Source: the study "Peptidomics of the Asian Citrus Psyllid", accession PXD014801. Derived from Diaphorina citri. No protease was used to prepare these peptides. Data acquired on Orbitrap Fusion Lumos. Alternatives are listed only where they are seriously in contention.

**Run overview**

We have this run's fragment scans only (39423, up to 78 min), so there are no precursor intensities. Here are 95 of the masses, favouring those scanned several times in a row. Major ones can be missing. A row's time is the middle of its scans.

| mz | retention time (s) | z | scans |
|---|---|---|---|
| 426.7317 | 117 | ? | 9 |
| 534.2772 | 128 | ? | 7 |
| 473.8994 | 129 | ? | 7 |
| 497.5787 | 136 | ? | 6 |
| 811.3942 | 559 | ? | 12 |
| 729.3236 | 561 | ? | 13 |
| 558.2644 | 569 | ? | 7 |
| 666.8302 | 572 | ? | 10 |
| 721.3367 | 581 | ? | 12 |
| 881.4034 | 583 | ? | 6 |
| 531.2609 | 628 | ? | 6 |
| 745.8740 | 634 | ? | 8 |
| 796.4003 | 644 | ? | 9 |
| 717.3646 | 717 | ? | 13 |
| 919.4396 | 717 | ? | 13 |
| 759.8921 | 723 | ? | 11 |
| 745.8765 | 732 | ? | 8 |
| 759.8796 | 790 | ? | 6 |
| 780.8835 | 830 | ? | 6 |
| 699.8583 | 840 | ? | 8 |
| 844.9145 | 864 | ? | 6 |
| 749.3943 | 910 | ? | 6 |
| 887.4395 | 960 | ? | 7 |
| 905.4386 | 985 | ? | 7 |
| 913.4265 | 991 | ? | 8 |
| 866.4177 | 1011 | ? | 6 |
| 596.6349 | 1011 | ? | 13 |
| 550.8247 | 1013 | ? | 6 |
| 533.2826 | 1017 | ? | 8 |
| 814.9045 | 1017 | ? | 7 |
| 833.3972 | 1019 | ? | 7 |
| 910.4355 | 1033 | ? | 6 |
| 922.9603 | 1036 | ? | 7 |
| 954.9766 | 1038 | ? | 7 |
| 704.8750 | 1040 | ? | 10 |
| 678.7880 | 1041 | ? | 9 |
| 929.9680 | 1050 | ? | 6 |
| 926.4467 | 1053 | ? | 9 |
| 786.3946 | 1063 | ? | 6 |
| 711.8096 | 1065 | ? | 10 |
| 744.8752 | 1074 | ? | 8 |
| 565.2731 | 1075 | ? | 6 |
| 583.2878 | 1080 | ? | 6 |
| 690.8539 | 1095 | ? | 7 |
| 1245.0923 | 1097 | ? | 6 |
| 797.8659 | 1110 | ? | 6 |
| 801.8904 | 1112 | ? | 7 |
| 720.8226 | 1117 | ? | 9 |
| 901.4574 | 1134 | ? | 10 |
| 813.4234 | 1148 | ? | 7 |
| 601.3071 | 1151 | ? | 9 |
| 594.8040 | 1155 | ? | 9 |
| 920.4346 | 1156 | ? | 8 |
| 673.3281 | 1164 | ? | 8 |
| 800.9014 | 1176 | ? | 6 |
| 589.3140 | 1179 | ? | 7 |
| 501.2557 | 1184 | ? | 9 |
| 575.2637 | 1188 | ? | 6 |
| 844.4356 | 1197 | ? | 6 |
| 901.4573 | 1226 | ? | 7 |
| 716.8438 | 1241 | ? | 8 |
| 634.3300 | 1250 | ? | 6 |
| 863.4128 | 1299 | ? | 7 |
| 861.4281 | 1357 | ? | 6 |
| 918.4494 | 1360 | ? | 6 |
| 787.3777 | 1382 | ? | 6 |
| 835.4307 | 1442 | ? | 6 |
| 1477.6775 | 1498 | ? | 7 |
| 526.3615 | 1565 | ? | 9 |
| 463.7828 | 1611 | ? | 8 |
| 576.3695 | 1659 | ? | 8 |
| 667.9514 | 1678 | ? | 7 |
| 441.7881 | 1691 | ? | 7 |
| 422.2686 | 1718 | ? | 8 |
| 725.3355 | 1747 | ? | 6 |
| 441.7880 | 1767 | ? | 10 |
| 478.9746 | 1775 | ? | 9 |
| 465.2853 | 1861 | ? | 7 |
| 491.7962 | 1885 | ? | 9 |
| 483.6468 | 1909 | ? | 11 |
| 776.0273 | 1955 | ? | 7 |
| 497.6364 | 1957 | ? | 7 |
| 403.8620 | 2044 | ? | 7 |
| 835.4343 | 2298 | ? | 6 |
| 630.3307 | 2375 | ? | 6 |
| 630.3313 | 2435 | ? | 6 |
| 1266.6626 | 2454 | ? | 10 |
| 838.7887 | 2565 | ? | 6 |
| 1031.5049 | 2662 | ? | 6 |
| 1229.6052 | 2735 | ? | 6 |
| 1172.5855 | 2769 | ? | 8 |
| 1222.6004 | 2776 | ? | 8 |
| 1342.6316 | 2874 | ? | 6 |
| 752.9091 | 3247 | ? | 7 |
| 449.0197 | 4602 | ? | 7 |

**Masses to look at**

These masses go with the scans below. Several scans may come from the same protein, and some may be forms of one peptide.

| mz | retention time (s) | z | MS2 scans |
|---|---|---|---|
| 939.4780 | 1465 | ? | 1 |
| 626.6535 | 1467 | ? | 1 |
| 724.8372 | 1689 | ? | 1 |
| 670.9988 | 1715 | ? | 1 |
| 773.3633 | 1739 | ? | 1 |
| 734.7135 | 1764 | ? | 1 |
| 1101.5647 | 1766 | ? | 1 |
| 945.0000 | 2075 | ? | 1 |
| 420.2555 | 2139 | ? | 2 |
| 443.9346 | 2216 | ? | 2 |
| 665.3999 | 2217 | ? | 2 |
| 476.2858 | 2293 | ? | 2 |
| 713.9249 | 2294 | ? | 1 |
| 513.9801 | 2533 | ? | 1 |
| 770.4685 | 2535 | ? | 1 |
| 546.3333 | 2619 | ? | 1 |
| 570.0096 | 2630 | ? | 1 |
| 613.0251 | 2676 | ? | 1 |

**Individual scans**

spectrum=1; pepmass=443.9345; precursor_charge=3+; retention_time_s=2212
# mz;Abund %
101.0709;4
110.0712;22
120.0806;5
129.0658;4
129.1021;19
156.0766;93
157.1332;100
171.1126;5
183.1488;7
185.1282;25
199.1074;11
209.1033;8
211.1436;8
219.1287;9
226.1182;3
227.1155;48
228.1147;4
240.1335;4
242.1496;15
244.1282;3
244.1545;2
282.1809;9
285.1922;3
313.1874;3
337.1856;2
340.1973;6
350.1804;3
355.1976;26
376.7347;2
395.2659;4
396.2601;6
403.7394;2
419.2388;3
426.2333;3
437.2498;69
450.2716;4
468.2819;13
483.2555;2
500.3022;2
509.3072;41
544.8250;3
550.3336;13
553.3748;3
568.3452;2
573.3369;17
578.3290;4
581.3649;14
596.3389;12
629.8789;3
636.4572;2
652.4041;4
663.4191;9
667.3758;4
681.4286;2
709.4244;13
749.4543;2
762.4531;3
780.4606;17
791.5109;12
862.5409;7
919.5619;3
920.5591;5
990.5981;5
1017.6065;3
Ions assigned: GA-CO internal (101.0709) | immonium H (110.0712) | GA internal (129.0658) | y1 (156.0766) | a2 (157.1332) | LG internal (171.1126) | IP-CO internal (183.1488) | b2 (185.1282) | y2-H2O (209.1033) | IP internal (211.1436) | y4²⁺ (219.1287) | GAP internal (226.1182) | y2 (227.1155) | b3 (242.1496) | PIA internal (282.1809) | a4 (285.1922) | b4 (313.1874) | PEK-H2O internal (337.1856) | y3 (340.1973) | PEK internal (355.1976) | IPIA internal (395.2659) | y7²⁺ (396.2601) | y4-H2O (419.2388) | APEK internal (426.2333) | y4 (437.2498) | PEKL internal (468.2819) | y9-H2O²⁺ (500.3022) | y9²⁺ (509.3072) | y10²⁺ (544.8250) | y5 (550.3336) | y11²⁺ (573.3369) | PEKLI internal (581.3649) | y12²⁺ (629.8789) | y6 (663.4191) | b7 (667.3758) | b8-H2O (762.4531) | b8 (780.4606) | y7 (791.5109) | y8 (920.5591) | b10 (990.5981) | y9 (1017.6065)
Proposed peptide: ALGAPEKLIPIAH - near certain

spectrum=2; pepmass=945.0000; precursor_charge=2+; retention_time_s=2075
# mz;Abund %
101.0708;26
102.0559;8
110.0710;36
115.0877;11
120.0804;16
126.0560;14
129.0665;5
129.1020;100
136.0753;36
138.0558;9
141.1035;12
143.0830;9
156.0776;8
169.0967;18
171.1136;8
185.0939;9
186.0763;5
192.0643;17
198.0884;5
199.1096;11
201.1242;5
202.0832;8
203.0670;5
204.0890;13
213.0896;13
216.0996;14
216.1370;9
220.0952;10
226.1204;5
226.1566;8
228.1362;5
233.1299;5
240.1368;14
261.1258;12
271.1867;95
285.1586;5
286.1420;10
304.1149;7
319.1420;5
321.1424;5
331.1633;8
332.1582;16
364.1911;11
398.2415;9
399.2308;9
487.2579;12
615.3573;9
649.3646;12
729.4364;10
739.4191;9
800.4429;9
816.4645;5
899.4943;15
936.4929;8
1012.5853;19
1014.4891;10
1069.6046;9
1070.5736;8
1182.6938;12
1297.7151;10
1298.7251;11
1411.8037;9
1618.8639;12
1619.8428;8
Ions assigned: immonium Q (101.0708) | b2-NH3 (199.1096) | y2-H2O (202.0832) | y2-NH3 (203.0670) | b2 (216.1370) | y2 (220.0952) | y3-NH3 (304.1149) | y3 (321.1424) | b3 (331.1633) | b5 (487.2579) | b6 (615.3573) | b13²⁺ (649.3646) | b8 (800.4429) | b9 (899.4943) | parent-NH3²⁺ (936.4929) | b10 (1012.5853) | b11 (1069.6046) | b12 (1182.6938) | b13 (1297.7151) | b13 iso1 (1298.7251)
Proposed peptide: KSDGVKGQVIGIDLGTTNS - near certain

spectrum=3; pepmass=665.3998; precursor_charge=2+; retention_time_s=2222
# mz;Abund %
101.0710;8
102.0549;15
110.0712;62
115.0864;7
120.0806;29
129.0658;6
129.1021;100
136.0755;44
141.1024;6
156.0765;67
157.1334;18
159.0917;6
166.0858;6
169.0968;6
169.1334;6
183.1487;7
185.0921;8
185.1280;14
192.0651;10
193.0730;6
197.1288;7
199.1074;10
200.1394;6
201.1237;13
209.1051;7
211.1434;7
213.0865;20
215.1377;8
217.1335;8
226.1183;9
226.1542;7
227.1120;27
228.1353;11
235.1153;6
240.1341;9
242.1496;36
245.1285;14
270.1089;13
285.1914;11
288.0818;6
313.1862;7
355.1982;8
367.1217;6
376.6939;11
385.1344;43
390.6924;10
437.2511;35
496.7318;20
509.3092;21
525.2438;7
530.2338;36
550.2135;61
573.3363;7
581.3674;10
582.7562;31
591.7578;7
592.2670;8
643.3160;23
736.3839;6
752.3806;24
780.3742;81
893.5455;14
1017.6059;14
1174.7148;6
The same neutral mass as scan 1, in a different charge state and at about the same time. Shared peaks include scan 1's b3, b4, y1, y2, y4, y9, y9²⁺ and y11²⁺.
Ions assigned: immonium E (102.0549) | immonium H (110.0712) | y1 (156.0765) | a2 (157.1334) | b2 (185.1280) | y2-H2O (209.1051) | GAP internal (226.1183) | y2 (227.1120) | b3 (242.1496) | a4 (285.1914) | b4 (313.1862) | PEK internal (355.1982) | y4 (437.2511) | y9²⁺ (509.3092) | y11²⁺ (573.3363) | PEKLI internal (581.3674) | b9 (893.5455) | y9 (1017.6059) | b12 (1174.7148)
Proposed peptide: ALGAPEKLIPIAH - near certain

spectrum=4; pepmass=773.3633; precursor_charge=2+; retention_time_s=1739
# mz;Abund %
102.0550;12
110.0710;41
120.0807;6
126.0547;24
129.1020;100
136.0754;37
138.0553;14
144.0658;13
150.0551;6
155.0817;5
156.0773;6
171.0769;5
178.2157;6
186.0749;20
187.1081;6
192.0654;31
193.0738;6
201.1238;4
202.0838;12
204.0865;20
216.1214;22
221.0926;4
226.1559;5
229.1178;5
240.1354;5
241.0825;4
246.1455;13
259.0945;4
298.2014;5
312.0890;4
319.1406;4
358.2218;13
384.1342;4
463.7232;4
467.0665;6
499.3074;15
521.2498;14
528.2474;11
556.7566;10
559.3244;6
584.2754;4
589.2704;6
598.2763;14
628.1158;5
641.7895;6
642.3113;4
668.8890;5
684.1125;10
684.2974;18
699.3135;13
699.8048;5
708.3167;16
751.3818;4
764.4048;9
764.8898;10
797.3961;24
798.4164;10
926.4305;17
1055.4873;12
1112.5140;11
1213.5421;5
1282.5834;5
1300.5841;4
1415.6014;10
Ions assigned: immonium E (102.0550) | immonium H (110.0710) | immonium Y (136.0754) | b2 (155.0817) | y2-NH3 (229.1178) | y2 (246.1455) | b8²⁺ (463.7232) | b5 (521.2498) | b9²⁺ (528.2474) | b10²⁺ (556.7566) | b11-H2O²⁺ (598.2763) | b12-H2O²⁺ (641.7895) | b13-NH3²⁺ (699.3135) | b7 (797.3961) | b8 (926.4305) | b9 (1055.4873) | b10 (1112.5140) | b11 (1213.5421) | b12-H2O (1282.5834) | b12 (1300.5841)
Proposed peptide: PGTQHYIEEGTSNL - near certain

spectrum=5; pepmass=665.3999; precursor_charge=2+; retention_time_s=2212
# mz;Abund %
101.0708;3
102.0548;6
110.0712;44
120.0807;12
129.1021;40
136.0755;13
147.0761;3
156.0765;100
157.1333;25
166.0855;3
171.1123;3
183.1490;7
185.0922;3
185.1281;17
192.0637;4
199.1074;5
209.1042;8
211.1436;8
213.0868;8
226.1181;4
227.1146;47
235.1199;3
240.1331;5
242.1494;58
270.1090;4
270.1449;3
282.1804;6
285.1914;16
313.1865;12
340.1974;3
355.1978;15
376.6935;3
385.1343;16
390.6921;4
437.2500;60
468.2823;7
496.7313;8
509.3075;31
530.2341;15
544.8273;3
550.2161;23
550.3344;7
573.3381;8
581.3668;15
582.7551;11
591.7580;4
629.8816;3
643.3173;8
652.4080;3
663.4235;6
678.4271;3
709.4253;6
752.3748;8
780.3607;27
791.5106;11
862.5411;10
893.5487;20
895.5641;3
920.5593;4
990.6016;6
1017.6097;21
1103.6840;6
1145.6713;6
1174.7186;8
Same precursor as scan 3 and at about the same time. Shared peaks include scan 3's b9, b12, y1, y2, y4, y9, y9²⁺ and y11²⁺.
Ions assigned: immonium E (102.0548) | immonium H (110.0712) | y1 (156.0765) | a2 (157.1333) | LG internal (171.1123) | IP-CO internal (183.1490) | b2 (185.1281) | y2-H2O (209.1042) | IP internal (211.1436) | GAP internal (226.1181) | y2 (227.1146) | b3 (242.1494) | PIA internal (282.1804) | a4 (285.1914) | b4 (313.1865) | y3 (340.1974) | PEK internal (355.1978) | y4 (437.2500) | PEKL internal (468.2823) | y9²⁺ (509.3075) | y10²⁺ (544.8273) | y5 (550.3344) | y11²⁺ (573.3381) | PEKLI internal (581.3668) | y12²⁺ (629.8816) | y6 (663.4235) | y7 (791.5106) | b9 (893.5487) | y8 (920.5593) | b10 (990.6016) | y9 (1017.6097) | b11 (1103.6840) | y11 (1145.6713) | b12 (1174.7186)
Proposed peptide: ALGAPEKLIPIAH - near certain

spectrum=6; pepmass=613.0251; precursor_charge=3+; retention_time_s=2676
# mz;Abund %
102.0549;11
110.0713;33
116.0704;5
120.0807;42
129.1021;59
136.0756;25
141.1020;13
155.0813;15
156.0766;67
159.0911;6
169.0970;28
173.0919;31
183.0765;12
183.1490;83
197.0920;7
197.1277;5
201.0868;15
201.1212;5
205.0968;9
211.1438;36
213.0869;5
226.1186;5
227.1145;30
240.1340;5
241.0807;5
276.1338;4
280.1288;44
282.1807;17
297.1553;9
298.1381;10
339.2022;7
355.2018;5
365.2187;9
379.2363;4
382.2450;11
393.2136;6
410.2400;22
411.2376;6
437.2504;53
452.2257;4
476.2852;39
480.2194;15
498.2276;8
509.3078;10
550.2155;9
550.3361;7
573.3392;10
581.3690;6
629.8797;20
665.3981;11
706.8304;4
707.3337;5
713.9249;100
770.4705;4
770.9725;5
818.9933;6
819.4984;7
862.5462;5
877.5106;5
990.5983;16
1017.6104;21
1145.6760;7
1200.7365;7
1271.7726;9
Compared with scan 5, the neutral mass is about 507.27 Da heavier. Recurring here: scan 5's y2, y4, y5, y9, y9²⁺, y11, y11²⁺ and y12²⁺.
Ions assigned: a1 (102.0549) | immonium H (110.0713) | AP-CO internal (141.1020) | y1 (156.0766) | AP internal (169.0970) | a2 (173.0919) | b2-H2O (183.0765) | PL-CO internal (183.1490) | b2 (201.0868) | PL internal (211.1438) | GAP internal (226.1186) | y2 (227.1145) | b3-H2O (280.1288) | APL internal (282.1807) | b3 (298.1381) | PALG internal (339.2022) | APLP internal (379.2363) | b4-H2O (393.2136) | PALGA internal (410.2400) | y4 (437.2504) | y9²⁺ (509.3078) | y5 (550.3361) | y11²⁺ (573.3392) | PEKLI internal (581.3690) | y12²⁺ (629.8797) | y13²⁺ (665.3981) | y14²⁺ (713.9249) | y15²⁺ (770.4705) | y15²⁺ iso1 (770.9725) | y16²⁺ (818.9933) | y16²⁺ iso1 (819.4984) | y9 (1017.6104) | y11 (1145.6760)
Proposed peptide: EAPLPALGAPEKLIPIAH - near certain

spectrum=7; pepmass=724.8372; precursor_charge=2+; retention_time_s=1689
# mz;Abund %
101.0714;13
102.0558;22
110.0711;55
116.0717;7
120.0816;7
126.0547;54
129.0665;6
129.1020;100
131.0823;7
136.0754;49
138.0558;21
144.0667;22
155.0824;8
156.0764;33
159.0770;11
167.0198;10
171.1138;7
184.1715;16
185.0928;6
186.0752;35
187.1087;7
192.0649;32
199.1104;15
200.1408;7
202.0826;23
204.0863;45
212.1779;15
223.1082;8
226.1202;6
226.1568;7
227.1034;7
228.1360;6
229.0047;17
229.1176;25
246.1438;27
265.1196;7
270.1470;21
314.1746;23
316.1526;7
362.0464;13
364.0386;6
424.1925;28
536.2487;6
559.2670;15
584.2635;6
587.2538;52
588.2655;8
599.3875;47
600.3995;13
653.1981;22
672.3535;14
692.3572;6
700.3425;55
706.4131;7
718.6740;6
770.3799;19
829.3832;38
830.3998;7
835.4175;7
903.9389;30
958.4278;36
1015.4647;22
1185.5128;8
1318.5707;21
Compared with scan 4, the neutral mass is about 97.05 Da lighter. Shared peaks include that scan's y2. Moved by the same mass: scan 4's b5 to 424.1925 (b4 here), b7 to 700.3425 (b6 here), b8 to 829.3832 (b7 here), b9 to 958.4278 (b8 here), b10 to 1015.4647 (b9 here).
Ions assigned: immonium Q (101.0714) | immonium E (102.0558) | immonium H (110.0711) | a2 (131.0823) | immonium Y (136.0754) | b2 (159.0770) | y2-H2O (228.1360) | y2-NH3 (229.1176) | y2 (246.1438) | y3-NH3 (316.1526) | b4 (424.1925) | b5 (587.2538) | b6 (700.3425) | b7 (829.3832) | b8 (958.4278) | b9 (1015.4647) | b11-H2O (1185.5128)
Proposed peptide: GTQHYIEEGTSNL - near certain

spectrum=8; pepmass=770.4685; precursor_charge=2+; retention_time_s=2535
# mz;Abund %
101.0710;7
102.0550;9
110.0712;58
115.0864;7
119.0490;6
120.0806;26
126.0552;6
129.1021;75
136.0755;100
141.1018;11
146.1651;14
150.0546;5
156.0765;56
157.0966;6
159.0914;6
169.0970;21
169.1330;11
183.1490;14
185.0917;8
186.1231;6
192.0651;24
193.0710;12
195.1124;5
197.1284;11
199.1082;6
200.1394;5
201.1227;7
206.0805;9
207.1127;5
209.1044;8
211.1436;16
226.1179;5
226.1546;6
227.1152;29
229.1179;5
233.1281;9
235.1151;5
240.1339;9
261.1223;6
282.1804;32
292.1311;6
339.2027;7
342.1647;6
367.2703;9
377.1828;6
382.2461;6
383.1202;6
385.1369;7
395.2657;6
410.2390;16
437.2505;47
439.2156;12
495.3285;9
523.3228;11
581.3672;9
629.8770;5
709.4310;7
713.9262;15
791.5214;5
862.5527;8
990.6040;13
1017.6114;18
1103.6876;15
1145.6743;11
Relative to scan 5, the neutral mass is about 210.14 Da heavier. Shared peaks include scan 5's y1, y2, y4, y7, y9, y11 and y12²⁺. Shifted by that mass: that scan's b2 to 395.2657 (b4 here), b4 to 523.3228 (b6 here), b9 to 1103.6876 (b11 here).
Ions assigned: immonium E (102.0550) | immonium H (110.0712) | y1 (156.0765) | a2 (183.1490) | y2-H2O (209.1044) | b2 (211.1436) | GAP internal (226.1179) | y2 (227.1152) | b3 (282.1804) | PALG internal (339.2027) | a4 (367.2703) | b4 (395.2657) | PALGA internal (410.2390) | y4 (437.2505) | a6 (495.3285) | b6 (523.3228) | PEKLI internal (581.3672) | y12²⁺ (629.8770) | y14²⁺ (713.9262) | y7 (791.5214) | b10 (990.6040) | y9 (1017.6114) | b11 (1103.6876) | y11 (1145.6743)
Proposed peptide: LPALGAPEKLIPIAH - near certain

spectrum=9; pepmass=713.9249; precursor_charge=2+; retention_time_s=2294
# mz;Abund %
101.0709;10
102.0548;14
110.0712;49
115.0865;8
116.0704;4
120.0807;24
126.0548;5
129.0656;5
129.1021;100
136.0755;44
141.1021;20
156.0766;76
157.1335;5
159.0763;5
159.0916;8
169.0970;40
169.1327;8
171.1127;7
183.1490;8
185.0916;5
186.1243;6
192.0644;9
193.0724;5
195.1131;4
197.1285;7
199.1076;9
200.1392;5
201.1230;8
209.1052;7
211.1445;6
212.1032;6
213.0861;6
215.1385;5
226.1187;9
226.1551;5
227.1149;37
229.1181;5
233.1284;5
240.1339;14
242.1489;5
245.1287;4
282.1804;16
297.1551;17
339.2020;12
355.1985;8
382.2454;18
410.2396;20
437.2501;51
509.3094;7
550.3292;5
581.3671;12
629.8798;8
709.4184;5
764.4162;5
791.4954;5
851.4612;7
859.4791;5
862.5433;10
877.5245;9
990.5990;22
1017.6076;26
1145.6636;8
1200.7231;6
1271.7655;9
Relative to scan 5, this peptide measures about 97.05 Da heavier. Shared peaks include scan 5's y1, y2, y4, y5, y9, y9²⁺, y11 and y12²⁺. Shifted by that mass: scan 5's b2 to 282.1804 (b3 here), b3 to 339.2020 (b4 here), b4 to 410.2396 (b5 here), b9 to 990.5990 (b10 here), b11 to 1200.7231 (b12 here).
Ions assigned: GA-CO internal (101.0709) | immonium E (102.0548) | immonium H (110.0712) | GA internal (129.0656) | a2 (141.1021) | y1 (156.0766) | b2 (169.0970) | LG internal (171.1127) | IP-CO internal (183.1490) | y2-H2O (209.1052) | IP internal (211.1445) | GAP internal (226.1187) | y2 (227.1149) | ALG internal (242.1489) | b3 (282.1804) | b4 (339.2020) | PEK internal (355.1985) | a5 (382.2454) | b5 (410.2396) | y4 (437.2501) | y9²⁺ (509.3094) | y5 (550.3292) | PEKLI internal (581.3671) | y12²⁺ (629.8798) | b9 (877.5245) | b10 (990.5990) | y9 (1017.6076) | y11 (1145.6636) | b12 (1200.7231) | b13 (1271.7655)
Proposed peptide: PALGAPEKLIPIAH - near certain

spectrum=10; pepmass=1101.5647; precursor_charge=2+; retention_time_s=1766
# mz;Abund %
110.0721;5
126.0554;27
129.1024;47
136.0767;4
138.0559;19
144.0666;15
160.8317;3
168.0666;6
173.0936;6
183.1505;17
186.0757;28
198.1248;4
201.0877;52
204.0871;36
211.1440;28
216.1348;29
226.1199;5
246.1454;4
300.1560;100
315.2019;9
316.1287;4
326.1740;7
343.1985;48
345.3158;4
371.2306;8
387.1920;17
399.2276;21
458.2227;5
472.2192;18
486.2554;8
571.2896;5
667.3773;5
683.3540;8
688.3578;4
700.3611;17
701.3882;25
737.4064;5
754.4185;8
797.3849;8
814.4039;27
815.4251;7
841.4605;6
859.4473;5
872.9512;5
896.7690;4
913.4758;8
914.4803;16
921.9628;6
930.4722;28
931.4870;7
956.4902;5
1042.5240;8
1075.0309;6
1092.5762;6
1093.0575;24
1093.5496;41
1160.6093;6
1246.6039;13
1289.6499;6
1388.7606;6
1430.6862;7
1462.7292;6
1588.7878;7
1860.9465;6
Ions assigned: a2 (173.0936) | PL-CO internal (183.1505) | SK-H2O internal (198.1248) | b2 (201.0877) | PL internal (211.1440) | SK internal (216.1348) | y2 (246.1454) | b3 (300.1560) | VSK internal (315.2019) | y3-NH3 (326.1740) | y3 (343.1985) | a4 (371.2306) | b4 (399.2276) | y4 (458.2227) | NKND internal (472.2192) | b5 (486.2554) | y6 (700.3611) | b7 (701.3882) | b8-H2O (754.4185) | y7-NH3 (797.3849) | y7 (814.4039) | b9 (859.4473) | b17²⁺ (872.9512) | y8 (913.4758) | b18-NH3²⁺ (921.9628) | b18²⁺ (930.4722) | y9 (1042.5240) | parent-H2O²⁺ (1092.5762) | parent-NH3²⁺ (1093.0575) | parent-NH3²⁺ iso1 (1093.5496) | b12 (1160.6093) | b13 (1289.6499) | y13 (1430.6862) | y15 (1588.7878)
Proposed peptide: AEVVSKSASSTLEVNKNDPLN - near certain

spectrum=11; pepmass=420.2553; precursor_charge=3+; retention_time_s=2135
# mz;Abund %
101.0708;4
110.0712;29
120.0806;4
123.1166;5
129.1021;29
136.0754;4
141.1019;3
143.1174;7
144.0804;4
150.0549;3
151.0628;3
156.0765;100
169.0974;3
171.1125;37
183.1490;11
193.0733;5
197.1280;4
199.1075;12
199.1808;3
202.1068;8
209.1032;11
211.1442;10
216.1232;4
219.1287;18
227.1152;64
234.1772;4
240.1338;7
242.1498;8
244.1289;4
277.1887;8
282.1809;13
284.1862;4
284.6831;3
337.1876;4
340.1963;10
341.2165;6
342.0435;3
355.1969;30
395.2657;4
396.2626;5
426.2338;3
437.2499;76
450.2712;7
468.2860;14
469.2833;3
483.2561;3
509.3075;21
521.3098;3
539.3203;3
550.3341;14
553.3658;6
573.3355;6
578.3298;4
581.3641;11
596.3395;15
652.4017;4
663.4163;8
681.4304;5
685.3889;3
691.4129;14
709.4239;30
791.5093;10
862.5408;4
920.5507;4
Against scan 1, this peptide measures about 71.04 Da lighter. The peaks in common include that scan's y4²⁺, y5, y6, y7, y7²⁺, y8, y9²⁺ and y11²⁺. Shifted by that mass: that scan's b3 to 171.1125 (b2 here), b4 to 242.1498 (b3 here), b7 to 596.3395 (b6 here), b8 to 709.4239 (b7 here).
Ions assigned: immonium H (110.0712) | AP-CO internal (141.1019) | a2 (143.1174) | y1 (156.0765) | AP internal (169.0974) | b2 (171.1125) | IP-CO internal (183.1490) | y2-H2O (209.1032) | IP internal (211.1442) | y4²⁺ (219.1287) | y2 (227.1152) | b3 (242.1498) | PIA internal (282.1809) | PEK-H2O internal (337.1876) | y3 (340.1963) | PEK internal (355.1969) | IPIA internal (395.2657) | y7²⁺ (396.2626) | APEK internal (426.2338) | y4 (437.2499) | y9²⁺ (509.3075) | y5 (550.3341) | y11²⁺ (573.3355) | b6-H2O (578.3298) | PEKLI internal (581.3641) | b6 (596.3395) | y6 (663.4163) | a7 (681.4304) | b7-H2O (691.4129) | b7 (709.4239) | y7 (791.5093) | y8 (920.5507)
Proposed peptide: LGAPEKLIPIAH - near certain

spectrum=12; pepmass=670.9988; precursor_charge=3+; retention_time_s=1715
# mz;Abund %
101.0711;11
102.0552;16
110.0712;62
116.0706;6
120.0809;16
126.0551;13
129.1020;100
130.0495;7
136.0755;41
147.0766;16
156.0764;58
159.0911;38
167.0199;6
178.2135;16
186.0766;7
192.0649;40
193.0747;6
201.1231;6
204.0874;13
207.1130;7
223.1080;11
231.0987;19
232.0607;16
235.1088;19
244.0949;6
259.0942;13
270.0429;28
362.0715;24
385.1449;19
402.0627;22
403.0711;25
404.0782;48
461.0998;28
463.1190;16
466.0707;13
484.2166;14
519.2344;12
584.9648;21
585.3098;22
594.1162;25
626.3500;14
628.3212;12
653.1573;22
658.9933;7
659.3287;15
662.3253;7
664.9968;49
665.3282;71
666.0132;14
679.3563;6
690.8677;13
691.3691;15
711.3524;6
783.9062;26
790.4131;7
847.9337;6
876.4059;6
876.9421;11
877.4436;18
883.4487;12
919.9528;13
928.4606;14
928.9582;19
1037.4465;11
Ions assigned: immonium Q (101.0711) | a1 (102.0552) | immonium H (110.0712) | y1 (156.0764) | immonium W (159.0911) | y4²⁺ (193.0747) | a2 (231.0987) | b2 (259.0942) | y4 (385.1449) | y5 (484.2166) | y14³⁺ (584.9648) | y11²⁺ (626.3500) | parent-H2O³⁺ (664.9968) | parent-NH3³⁺ (665.3282) | y12²⁺ (690.8677) | y12²⁺ iso1 (691.3691) | y7 (711.3524) | y13²⁺ (783.9062) | y14²⁺ (876.9421) | y14²⁺ iso1 (877.4436) | b15-NH3²⁺ (919.9528) | b15²⁺ (928.4606) | b15²⁺ iso1 (928.9582)
Proposed peptide: EEWWEKRQKNLVGGDH - near certain

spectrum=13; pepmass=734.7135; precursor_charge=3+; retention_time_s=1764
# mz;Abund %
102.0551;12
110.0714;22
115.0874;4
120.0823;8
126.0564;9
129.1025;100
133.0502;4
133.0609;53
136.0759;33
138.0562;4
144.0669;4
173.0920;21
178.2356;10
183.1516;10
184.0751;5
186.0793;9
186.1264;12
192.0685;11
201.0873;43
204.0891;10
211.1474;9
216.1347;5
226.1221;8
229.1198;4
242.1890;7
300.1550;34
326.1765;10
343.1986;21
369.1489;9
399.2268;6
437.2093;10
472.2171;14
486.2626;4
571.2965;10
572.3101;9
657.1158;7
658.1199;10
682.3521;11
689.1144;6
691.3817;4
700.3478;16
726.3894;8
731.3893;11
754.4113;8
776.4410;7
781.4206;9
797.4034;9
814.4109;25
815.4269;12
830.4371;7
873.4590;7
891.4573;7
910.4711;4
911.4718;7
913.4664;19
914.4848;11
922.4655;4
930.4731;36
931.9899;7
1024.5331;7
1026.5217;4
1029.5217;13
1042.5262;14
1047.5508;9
The same neutral mass as scan 10, in a different charge state and at about the same time. Shared peaks include that scan's b3, b4, b5, b18²⁺, y3, y7, y8 and y9.
Ions assigned: immonium E (102.0551) | y1 (133.0609) | a2 (173.0920) | b2 (201.0873) | y2-NH3 (229.1198) | b3 (300.1550) | y3-NH3 (326.1765) | y3 (343.1986) | b4 (399.2268) | NKND internal (472.2171) | b5 (486.2626) | y6-H2O (682.3521) | b8-H2O (754.4113) | y7 (814.4109) | y8 (913.4664) | b18²⁺ (930.4731) | b20-H2O²⁺ (1026.5217) | b11-H2O (1029.5217) | y9 (1042.5262) | b11 (1047.5508)
Proposed peptide: AEVVSKSASSTLEVNKNDPLN - near certain

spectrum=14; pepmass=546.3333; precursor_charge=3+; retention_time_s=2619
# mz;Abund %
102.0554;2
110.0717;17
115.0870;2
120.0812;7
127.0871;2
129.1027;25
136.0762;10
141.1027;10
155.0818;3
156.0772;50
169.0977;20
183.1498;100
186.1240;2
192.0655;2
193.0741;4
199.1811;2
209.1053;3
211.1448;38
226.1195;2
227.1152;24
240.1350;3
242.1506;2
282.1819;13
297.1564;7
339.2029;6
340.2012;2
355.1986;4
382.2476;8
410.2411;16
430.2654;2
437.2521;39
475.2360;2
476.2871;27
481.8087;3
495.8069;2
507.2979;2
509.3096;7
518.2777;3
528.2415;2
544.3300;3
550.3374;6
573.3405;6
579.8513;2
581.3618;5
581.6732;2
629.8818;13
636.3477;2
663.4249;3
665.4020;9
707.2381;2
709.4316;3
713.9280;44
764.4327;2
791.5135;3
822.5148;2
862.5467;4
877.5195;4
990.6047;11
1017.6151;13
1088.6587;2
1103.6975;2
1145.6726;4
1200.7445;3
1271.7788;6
Relative to scan 8, the neutral mass is about 97.06 Da heavier. Shared peaks include that scan's y1, y2, y4, y7, y9, y11, y12²⁺ and y14²⁺. Shifted by that mass: scan 8's b11 to 1200.7445 (b12 here).
Ions assigned: immonium E (102.0554) | immonium H (110.0717) | PA-CO internal (141.1027) | y1 (156.0772) | PA internal (169.0977) | a2 (183.1498) | y2-H2O (209.1053) | b2 (211.1448) | GAP internal (226.1195) | y2 (227.1152) | ALG internal (242.1506) | LPA internal (282.1819) | PALG internal (339.2029) | y3 (340.2012) | PEK internal (355.1986) | PALGA internal (410.2411) | y4 (437.2521) | y14³⁺ (476.2871) | PALGAP internal (507.2979) | y9²⁺ (509.3096) | b11²⁺ (544.3300) | y5 (550.3374) | y11²⁺ (573.3405) | y12²⁺ (629.8818) | y6 (663.4249) | y13²⁺ (665.4020) | y14²⁺ (713.9280) | y7 (791.5135) | y9 (1017.6151) | y10 (1088.6587) | y11 (1145.6726) | b12 (1200.7445)
Proposed peptide: PLPALGAPEKLIPIAH - near certain

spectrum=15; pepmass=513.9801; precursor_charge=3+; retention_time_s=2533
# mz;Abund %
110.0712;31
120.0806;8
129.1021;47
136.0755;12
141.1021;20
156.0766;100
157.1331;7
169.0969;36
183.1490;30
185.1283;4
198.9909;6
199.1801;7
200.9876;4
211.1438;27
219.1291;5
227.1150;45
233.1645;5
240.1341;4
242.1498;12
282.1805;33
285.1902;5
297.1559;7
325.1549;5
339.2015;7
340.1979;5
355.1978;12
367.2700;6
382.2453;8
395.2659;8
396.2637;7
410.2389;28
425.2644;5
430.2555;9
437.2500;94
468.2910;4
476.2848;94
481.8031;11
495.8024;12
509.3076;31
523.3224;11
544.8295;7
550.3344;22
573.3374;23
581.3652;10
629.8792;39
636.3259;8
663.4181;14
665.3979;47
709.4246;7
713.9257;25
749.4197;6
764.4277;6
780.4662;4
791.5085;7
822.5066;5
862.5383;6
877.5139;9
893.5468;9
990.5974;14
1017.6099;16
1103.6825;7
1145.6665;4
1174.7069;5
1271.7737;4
The same neutral mass as scan 8, in a different charge state and at about the same time. Recurring here: scan 8's y1, y2, y4, y7, y9, y11, y12²⁺ and y14²⁺.
Ions assigned: immonium H (110.0712) | PA-CO internal (141.1021) | y1 (156.0766) | AL-CO internal (157.1331) | PA internal (169.0969) | a2 (183.1490) | AL internal (185.1283) | b2 (211.1438) | y4²⁺ (219.1291) | y2 (227.1150) | ALG internal (242.1498) | b3 (282.1805) | PALG internal (339.2015) | y3 (340.1979) | PEK internal (355.1978) | a4 (367.2700) | b4 (395.2659) | y7²⁺ (396.2637) | PALGA internal (410.2389) | b9-H2O²⁺ (430.2555) | y4 (437.2500) | y14³⁺ (476.2848) | b10²⁺ (495.8024) | y9²⁺ (509.3076) | b6 (523.3224) | y10²⁺ (544.8295) | y5 (550.3344) | y11²⁺ (573.3374) | PEKLI internal (581.3652) | y12²⁺ (629.8792) | y6 (663.4181) | y13²⁺ (665.3979) | y14²⁺ (713.9257) | b8 (749.4197) | y7 (791.5085) | b9 (877.5139) | b10 (990.5974) | y9 (1017.6099) | b11 (1103.6825) | y11 (1145.6665)
Proposed peptide: LPALGAPEKLIPIAH - near certain

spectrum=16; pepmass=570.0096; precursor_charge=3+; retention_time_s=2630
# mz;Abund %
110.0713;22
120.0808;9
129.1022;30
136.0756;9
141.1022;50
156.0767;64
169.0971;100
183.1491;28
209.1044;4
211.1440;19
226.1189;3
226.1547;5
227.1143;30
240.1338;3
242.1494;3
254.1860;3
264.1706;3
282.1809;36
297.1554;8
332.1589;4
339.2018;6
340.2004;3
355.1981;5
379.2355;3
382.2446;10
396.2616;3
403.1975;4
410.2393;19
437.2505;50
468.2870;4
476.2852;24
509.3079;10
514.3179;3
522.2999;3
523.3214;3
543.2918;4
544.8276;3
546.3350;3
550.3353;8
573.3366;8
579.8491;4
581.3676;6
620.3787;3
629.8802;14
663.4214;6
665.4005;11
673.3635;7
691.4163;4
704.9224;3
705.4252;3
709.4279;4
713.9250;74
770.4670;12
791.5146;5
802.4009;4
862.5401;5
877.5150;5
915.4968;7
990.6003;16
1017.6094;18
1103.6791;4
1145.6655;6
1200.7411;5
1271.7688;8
Relative to scan 14, the neutral mass is about 71.03 Da heavier. Shared peaks include that scan's y9, y9²⁺, y11, y11²⁺, y12²⁺, y13²⁺, y14²⁺ and y14³⁺. Shifted by that mass, divided by the ion's charge: that scan's b2 to 282.1809 (b3 here), b11²⁺ to 579.8491 (b12²⁺ here), b12 to 1271.7688 (b13 here).
Ions assigned: immonium H (110.0713) | a2 (141.1022) | y1 (156.0767) | b2 (169.0971) | PL-CO internal (183.1491) | y2-H2O (209.1044) | PL internal (211.1440) | GAP internal (226.1189) | y2 (227.1143) | ALG internal (242.1494) | a3 (254.1860) | b3-H2O (264.1706) | b3 (282.1809) | PALG internal (339.2018) | y3 (340.2004) | PEK internal (355.1981) | b4 (379.2355) | y7²⁺ (396.2616) | PALGA internal (410.2393) | y4 (437.2505) | y14³⁺ (476.2852) | y9²⁺ (509.3079) | y10²⁺ (544.8276) | y16³⁺ (546.3350) | y5 (550.3353) | y11²⁺ (573.3366) | b12²⁺ (579.8491) | PEKLI internal (581.3676) | b7 (620.3787) | y12²⁺ (629.8802) | y6 (663.4214) | y13²⁺ (665.4005) | b8 (691.4163) | y14-H2O²⁺ (704.9224) | y14-H2O²⁺ iso1 (705.4252) | y14²⁺ (713.9250) | y15²⁺ (770.4670) | y7 (791.5146) | y9 (1017.6094) | y11 (1145.6655) | b13 (1271.7688)
Proposed peptide: APLPALGAPEKLIPIAH - near certain

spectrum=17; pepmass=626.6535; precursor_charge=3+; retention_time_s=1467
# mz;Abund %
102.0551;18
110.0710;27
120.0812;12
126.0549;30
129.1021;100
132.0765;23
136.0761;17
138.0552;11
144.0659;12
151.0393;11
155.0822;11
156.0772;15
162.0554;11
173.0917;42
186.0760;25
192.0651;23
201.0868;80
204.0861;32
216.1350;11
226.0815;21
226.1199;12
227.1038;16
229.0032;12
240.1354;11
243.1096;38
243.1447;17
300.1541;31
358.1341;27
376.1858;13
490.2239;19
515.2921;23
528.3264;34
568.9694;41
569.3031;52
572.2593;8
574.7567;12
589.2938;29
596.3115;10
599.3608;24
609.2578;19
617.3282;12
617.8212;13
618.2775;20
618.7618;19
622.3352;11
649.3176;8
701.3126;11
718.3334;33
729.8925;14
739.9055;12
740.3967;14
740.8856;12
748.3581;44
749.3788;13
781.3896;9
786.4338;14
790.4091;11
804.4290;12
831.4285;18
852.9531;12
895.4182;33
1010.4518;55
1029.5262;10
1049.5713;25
Against scan 10, this peptide measures about 324.18 Da lighter. Shared peaks include that scan's b2 and b3. Moved by the same mass: scan 10's y6 to 376.1858 (y3 here), y7 to 490.2239 (y4 here), y8 to 589.2938 (y5 here), y9 to 718.3334 (y6 here).
Ions assigned: immonium E (102.0551) | a2 (173.0917) | b2 (201.0868) | b3 (300.1541) | y3 (376.1858) | y4 (490.2239) | y5-NH3 (572.2593) | y5 (589.2938) | y6-NH3 (701.3126) | y6 (718.3334) | y15-NH3²⁺ (781.3896) | y7 (831.4285) | b11-H2O (1029.5262)
Proposed peptide: AEVVSKSASSTLEVNKND - very likely

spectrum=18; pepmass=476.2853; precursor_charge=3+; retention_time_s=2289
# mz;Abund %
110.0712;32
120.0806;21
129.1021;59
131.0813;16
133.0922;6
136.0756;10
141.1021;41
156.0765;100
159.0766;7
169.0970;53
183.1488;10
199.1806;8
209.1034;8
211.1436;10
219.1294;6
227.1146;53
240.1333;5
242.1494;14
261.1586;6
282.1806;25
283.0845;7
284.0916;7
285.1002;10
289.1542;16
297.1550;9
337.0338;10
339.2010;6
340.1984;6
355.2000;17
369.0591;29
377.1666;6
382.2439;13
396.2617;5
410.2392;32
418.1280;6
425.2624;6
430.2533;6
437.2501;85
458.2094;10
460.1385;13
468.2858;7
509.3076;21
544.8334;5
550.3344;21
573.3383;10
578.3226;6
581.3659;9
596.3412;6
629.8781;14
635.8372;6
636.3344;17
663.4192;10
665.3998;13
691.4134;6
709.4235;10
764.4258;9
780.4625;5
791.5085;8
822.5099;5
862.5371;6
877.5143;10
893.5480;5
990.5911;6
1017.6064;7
The same neutral mass as scan 9, in a different charge state and at about the same time. The peaks in common include scan 9's b10, y1, y2, y4, y5, y9, y9²⁺ and y12²⁺.
Ions assigned: immonium H (110.0712) | a2 (141.1021) | y1 (156.0765) | b2 (169.0970) | IP-CO internal (183.1488) | y2-H2O (209.1034) | IP internal (211.1436) | y4²⁺ (219.1294) | y2 (227.1146) | ALG internal (242.1494) | b3 (282.1806) | b4 (339.2010) | y3 (340.1984) | PEK internal (355.2000) | a5 (382.2439) | y7²⁺ (396.2617) | b5 (410.2392) | b9-H2O²⁺ (430.2533) | y4 (437.2501) | y9²⁺ (509.3076) | y5 (550.3344) | y11²⁺ (573.3383) | PEKLI internal (581.3659) | y12²⁺ (629.8781) | b7 (636.3344) | y6 (663.4192) | y13²⁺ (665.3998) | b8 (764.4258) | y7 (791.5085) | b9 (877.5143) | b10 (990.5911) | y9 (1017.6064)
Proposed peptide: PALGAPEKLIPIAH - near certain

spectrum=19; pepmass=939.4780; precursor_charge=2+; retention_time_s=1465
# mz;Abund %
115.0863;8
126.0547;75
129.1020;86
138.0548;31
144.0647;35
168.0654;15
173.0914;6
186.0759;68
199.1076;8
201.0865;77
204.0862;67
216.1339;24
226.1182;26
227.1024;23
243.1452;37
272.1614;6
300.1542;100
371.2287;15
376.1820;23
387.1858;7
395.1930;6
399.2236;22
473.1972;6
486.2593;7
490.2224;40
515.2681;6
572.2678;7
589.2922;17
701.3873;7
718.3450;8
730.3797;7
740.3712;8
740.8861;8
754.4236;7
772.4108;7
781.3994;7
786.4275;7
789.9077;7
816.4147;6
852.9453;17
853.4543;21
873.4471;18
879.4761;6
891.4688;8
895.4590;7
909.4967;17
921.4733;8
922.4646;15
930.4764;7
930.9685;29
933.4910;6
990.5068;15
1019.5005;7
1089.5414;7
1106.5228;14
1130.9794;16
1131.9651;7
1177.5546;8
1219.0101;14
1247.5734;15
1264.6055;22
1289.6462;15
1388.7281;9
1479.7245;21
The same neutral mass as scan 17, at another charge and at about the same time. Shared peaks include scan 17's b2, b3, y3, y4, y5 and y6.
Ions assigned: a2 (173.0914) | b2 (201.0865) | SK internal (216.1339) | NK internal (243.1452) | a3 (272.1614) | b3 (300.1542) | a4 (371.2287) | y3 (376.1820) | b4 (399.2236) | y4-NH3 (473.1972) | b5 (486.2593) | y4 (490.2224) | b11-H2O²⁺ (515.2681) | y5-NH3 (572.2678) | y5 (589.2922) | b7 (701.3873) | y6 (718.3450) | y14²⁺ (740.3712) | b8-H2O (754.4236) | b8 (772.4108) | y15-NH3²⁺ (781.3994) | y15²⁺ (789.9077) | y17-NH3²⁺ (895.4590) | parent-H2O²⁺ (930.4764) | parent-NH3²⁺ (930.9685) | y9 (1019.5005) | y10 (1106.5228) | y11 (1177.5546) | y12-NH3 (1247.5734) | y12 (1264.6055) | b13 (1289.6462) | b14 (1388.7281) | y14 (1479.7245)
Proposed peptide: AEVVSKSASSTLEVNKND - near certain

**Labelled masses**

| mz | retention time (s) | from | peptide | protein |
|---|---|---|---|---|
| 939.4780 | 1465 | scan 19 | AEVVSKSASSTLEVNKND | DNA-directed RNA polymerase II subunit RPB1-like (A0A1S3DKT0) |
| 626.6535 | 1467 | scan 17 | AEVVSKSASSTLEVNKND | DNA-directed RNA polymerase II subunit RPB1-like (A0A1S3DKT0) |
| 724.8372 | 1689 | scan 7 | GTQHYIEEGTSNL | Pollen-specific leucine-rich repeat extensin-like protein 2 (A0A3Q0IJE5) |
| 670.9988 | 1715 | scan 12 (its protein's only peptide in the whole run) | EEWWEKRQKNLVGGDH | ATP synthase subunit d, mitochondrial (Q0PXU6) (rests on one peptide) |
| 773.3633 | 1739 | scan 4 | PGTQHYIEEGTSNL | Pollen-specific leucine-rich repeat extensin-like protein 2 (A0A3Q0IJE5) |
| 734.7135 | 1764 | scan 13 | AEVVSKSASSTLEVNKNDPLN | DNA-directed RNA polymerase II subunit RPB1-like (A0A1S3DKT0) |
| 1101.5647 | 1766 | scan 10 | AEVVSKSASSTLEVNKNDPLN | DNA-directed RNA polymerase II subunit RPB1-like (A0A1S3DKT0) |
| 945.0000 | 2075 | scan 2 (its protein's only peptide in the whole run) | KSDGVKGQVIGIDLGTTNS | Heat shock 70 kDa protein cognate 5 isoform X1 (A0A1S4EGT6) (rests on one peptide) |
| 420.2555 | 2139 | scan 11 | LGAPEKLIPIAH | Alpha-crystallin B chain (A0A1S4EMS5) |
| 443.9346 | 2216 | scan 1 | ALGAPEKLIPIAH | Alpha-crystallin B chain (A0A1S4EMS5) |
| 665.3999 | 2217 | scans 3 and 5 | ALGAPEKLIPIAH | Alpha-crystallin B chain (A0A1S4EMS5) |
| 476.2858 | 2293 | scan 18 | PALGAPEKLIPIAH | Alpha-crystallin B chain (A0A1S4EMS5) |
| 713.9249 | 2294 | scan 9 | PALGAPEKLIPIAH | Alpha-crystallin B chain (A0A1S4EMS5) |
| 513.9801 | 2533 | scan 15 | LPALGAPEKLIPIAH | Alpha-crystallin B chain (A0A1S4EMS5) |
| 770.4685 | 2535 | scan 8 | LPALGAPEKLIPIAH | Alpha-crystallin B chain (A0A1S4EMS5) |
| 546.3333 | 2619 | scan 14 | PLPALGAPEKLIPIAH | Alpha-crystallin B chain (A0A1S4EMS5) |
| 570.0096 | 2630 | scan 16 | APLPALGAPEKLIPIAH | Alpha-crystallin B chain (A0A1S4EMS5) |
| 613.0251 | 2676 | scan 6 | EAPLPALGAPEKLIPIAH | Alpha-crystallin B chain (A0A1S4EMS5) |

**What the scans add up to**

- Scans 1, 3, 5, 6, 8, 9, 11, 14, 15, 16 and 18: 7 peptides of Alpha-crystallin B chain (LOC103518597, A0A1S4EMS5). These scans cover residues 177-194 of its 194 residues.
- Scans 4 and 7: 2 peptides of Pollen-specific leucine-rich repeat extensin-like protein 2 (LOC103505110, A0A3Q0IJE5). These scans cover residues 183-196 of its 196 residues.
- Scans 10, 13, 17 and 19: 2 peptides of DNA-directed RNA polymerase II subunit RPB1-like (LOC103520562, A0A1S3DKT0). These scans cover residues 19-39 of its 152 residues.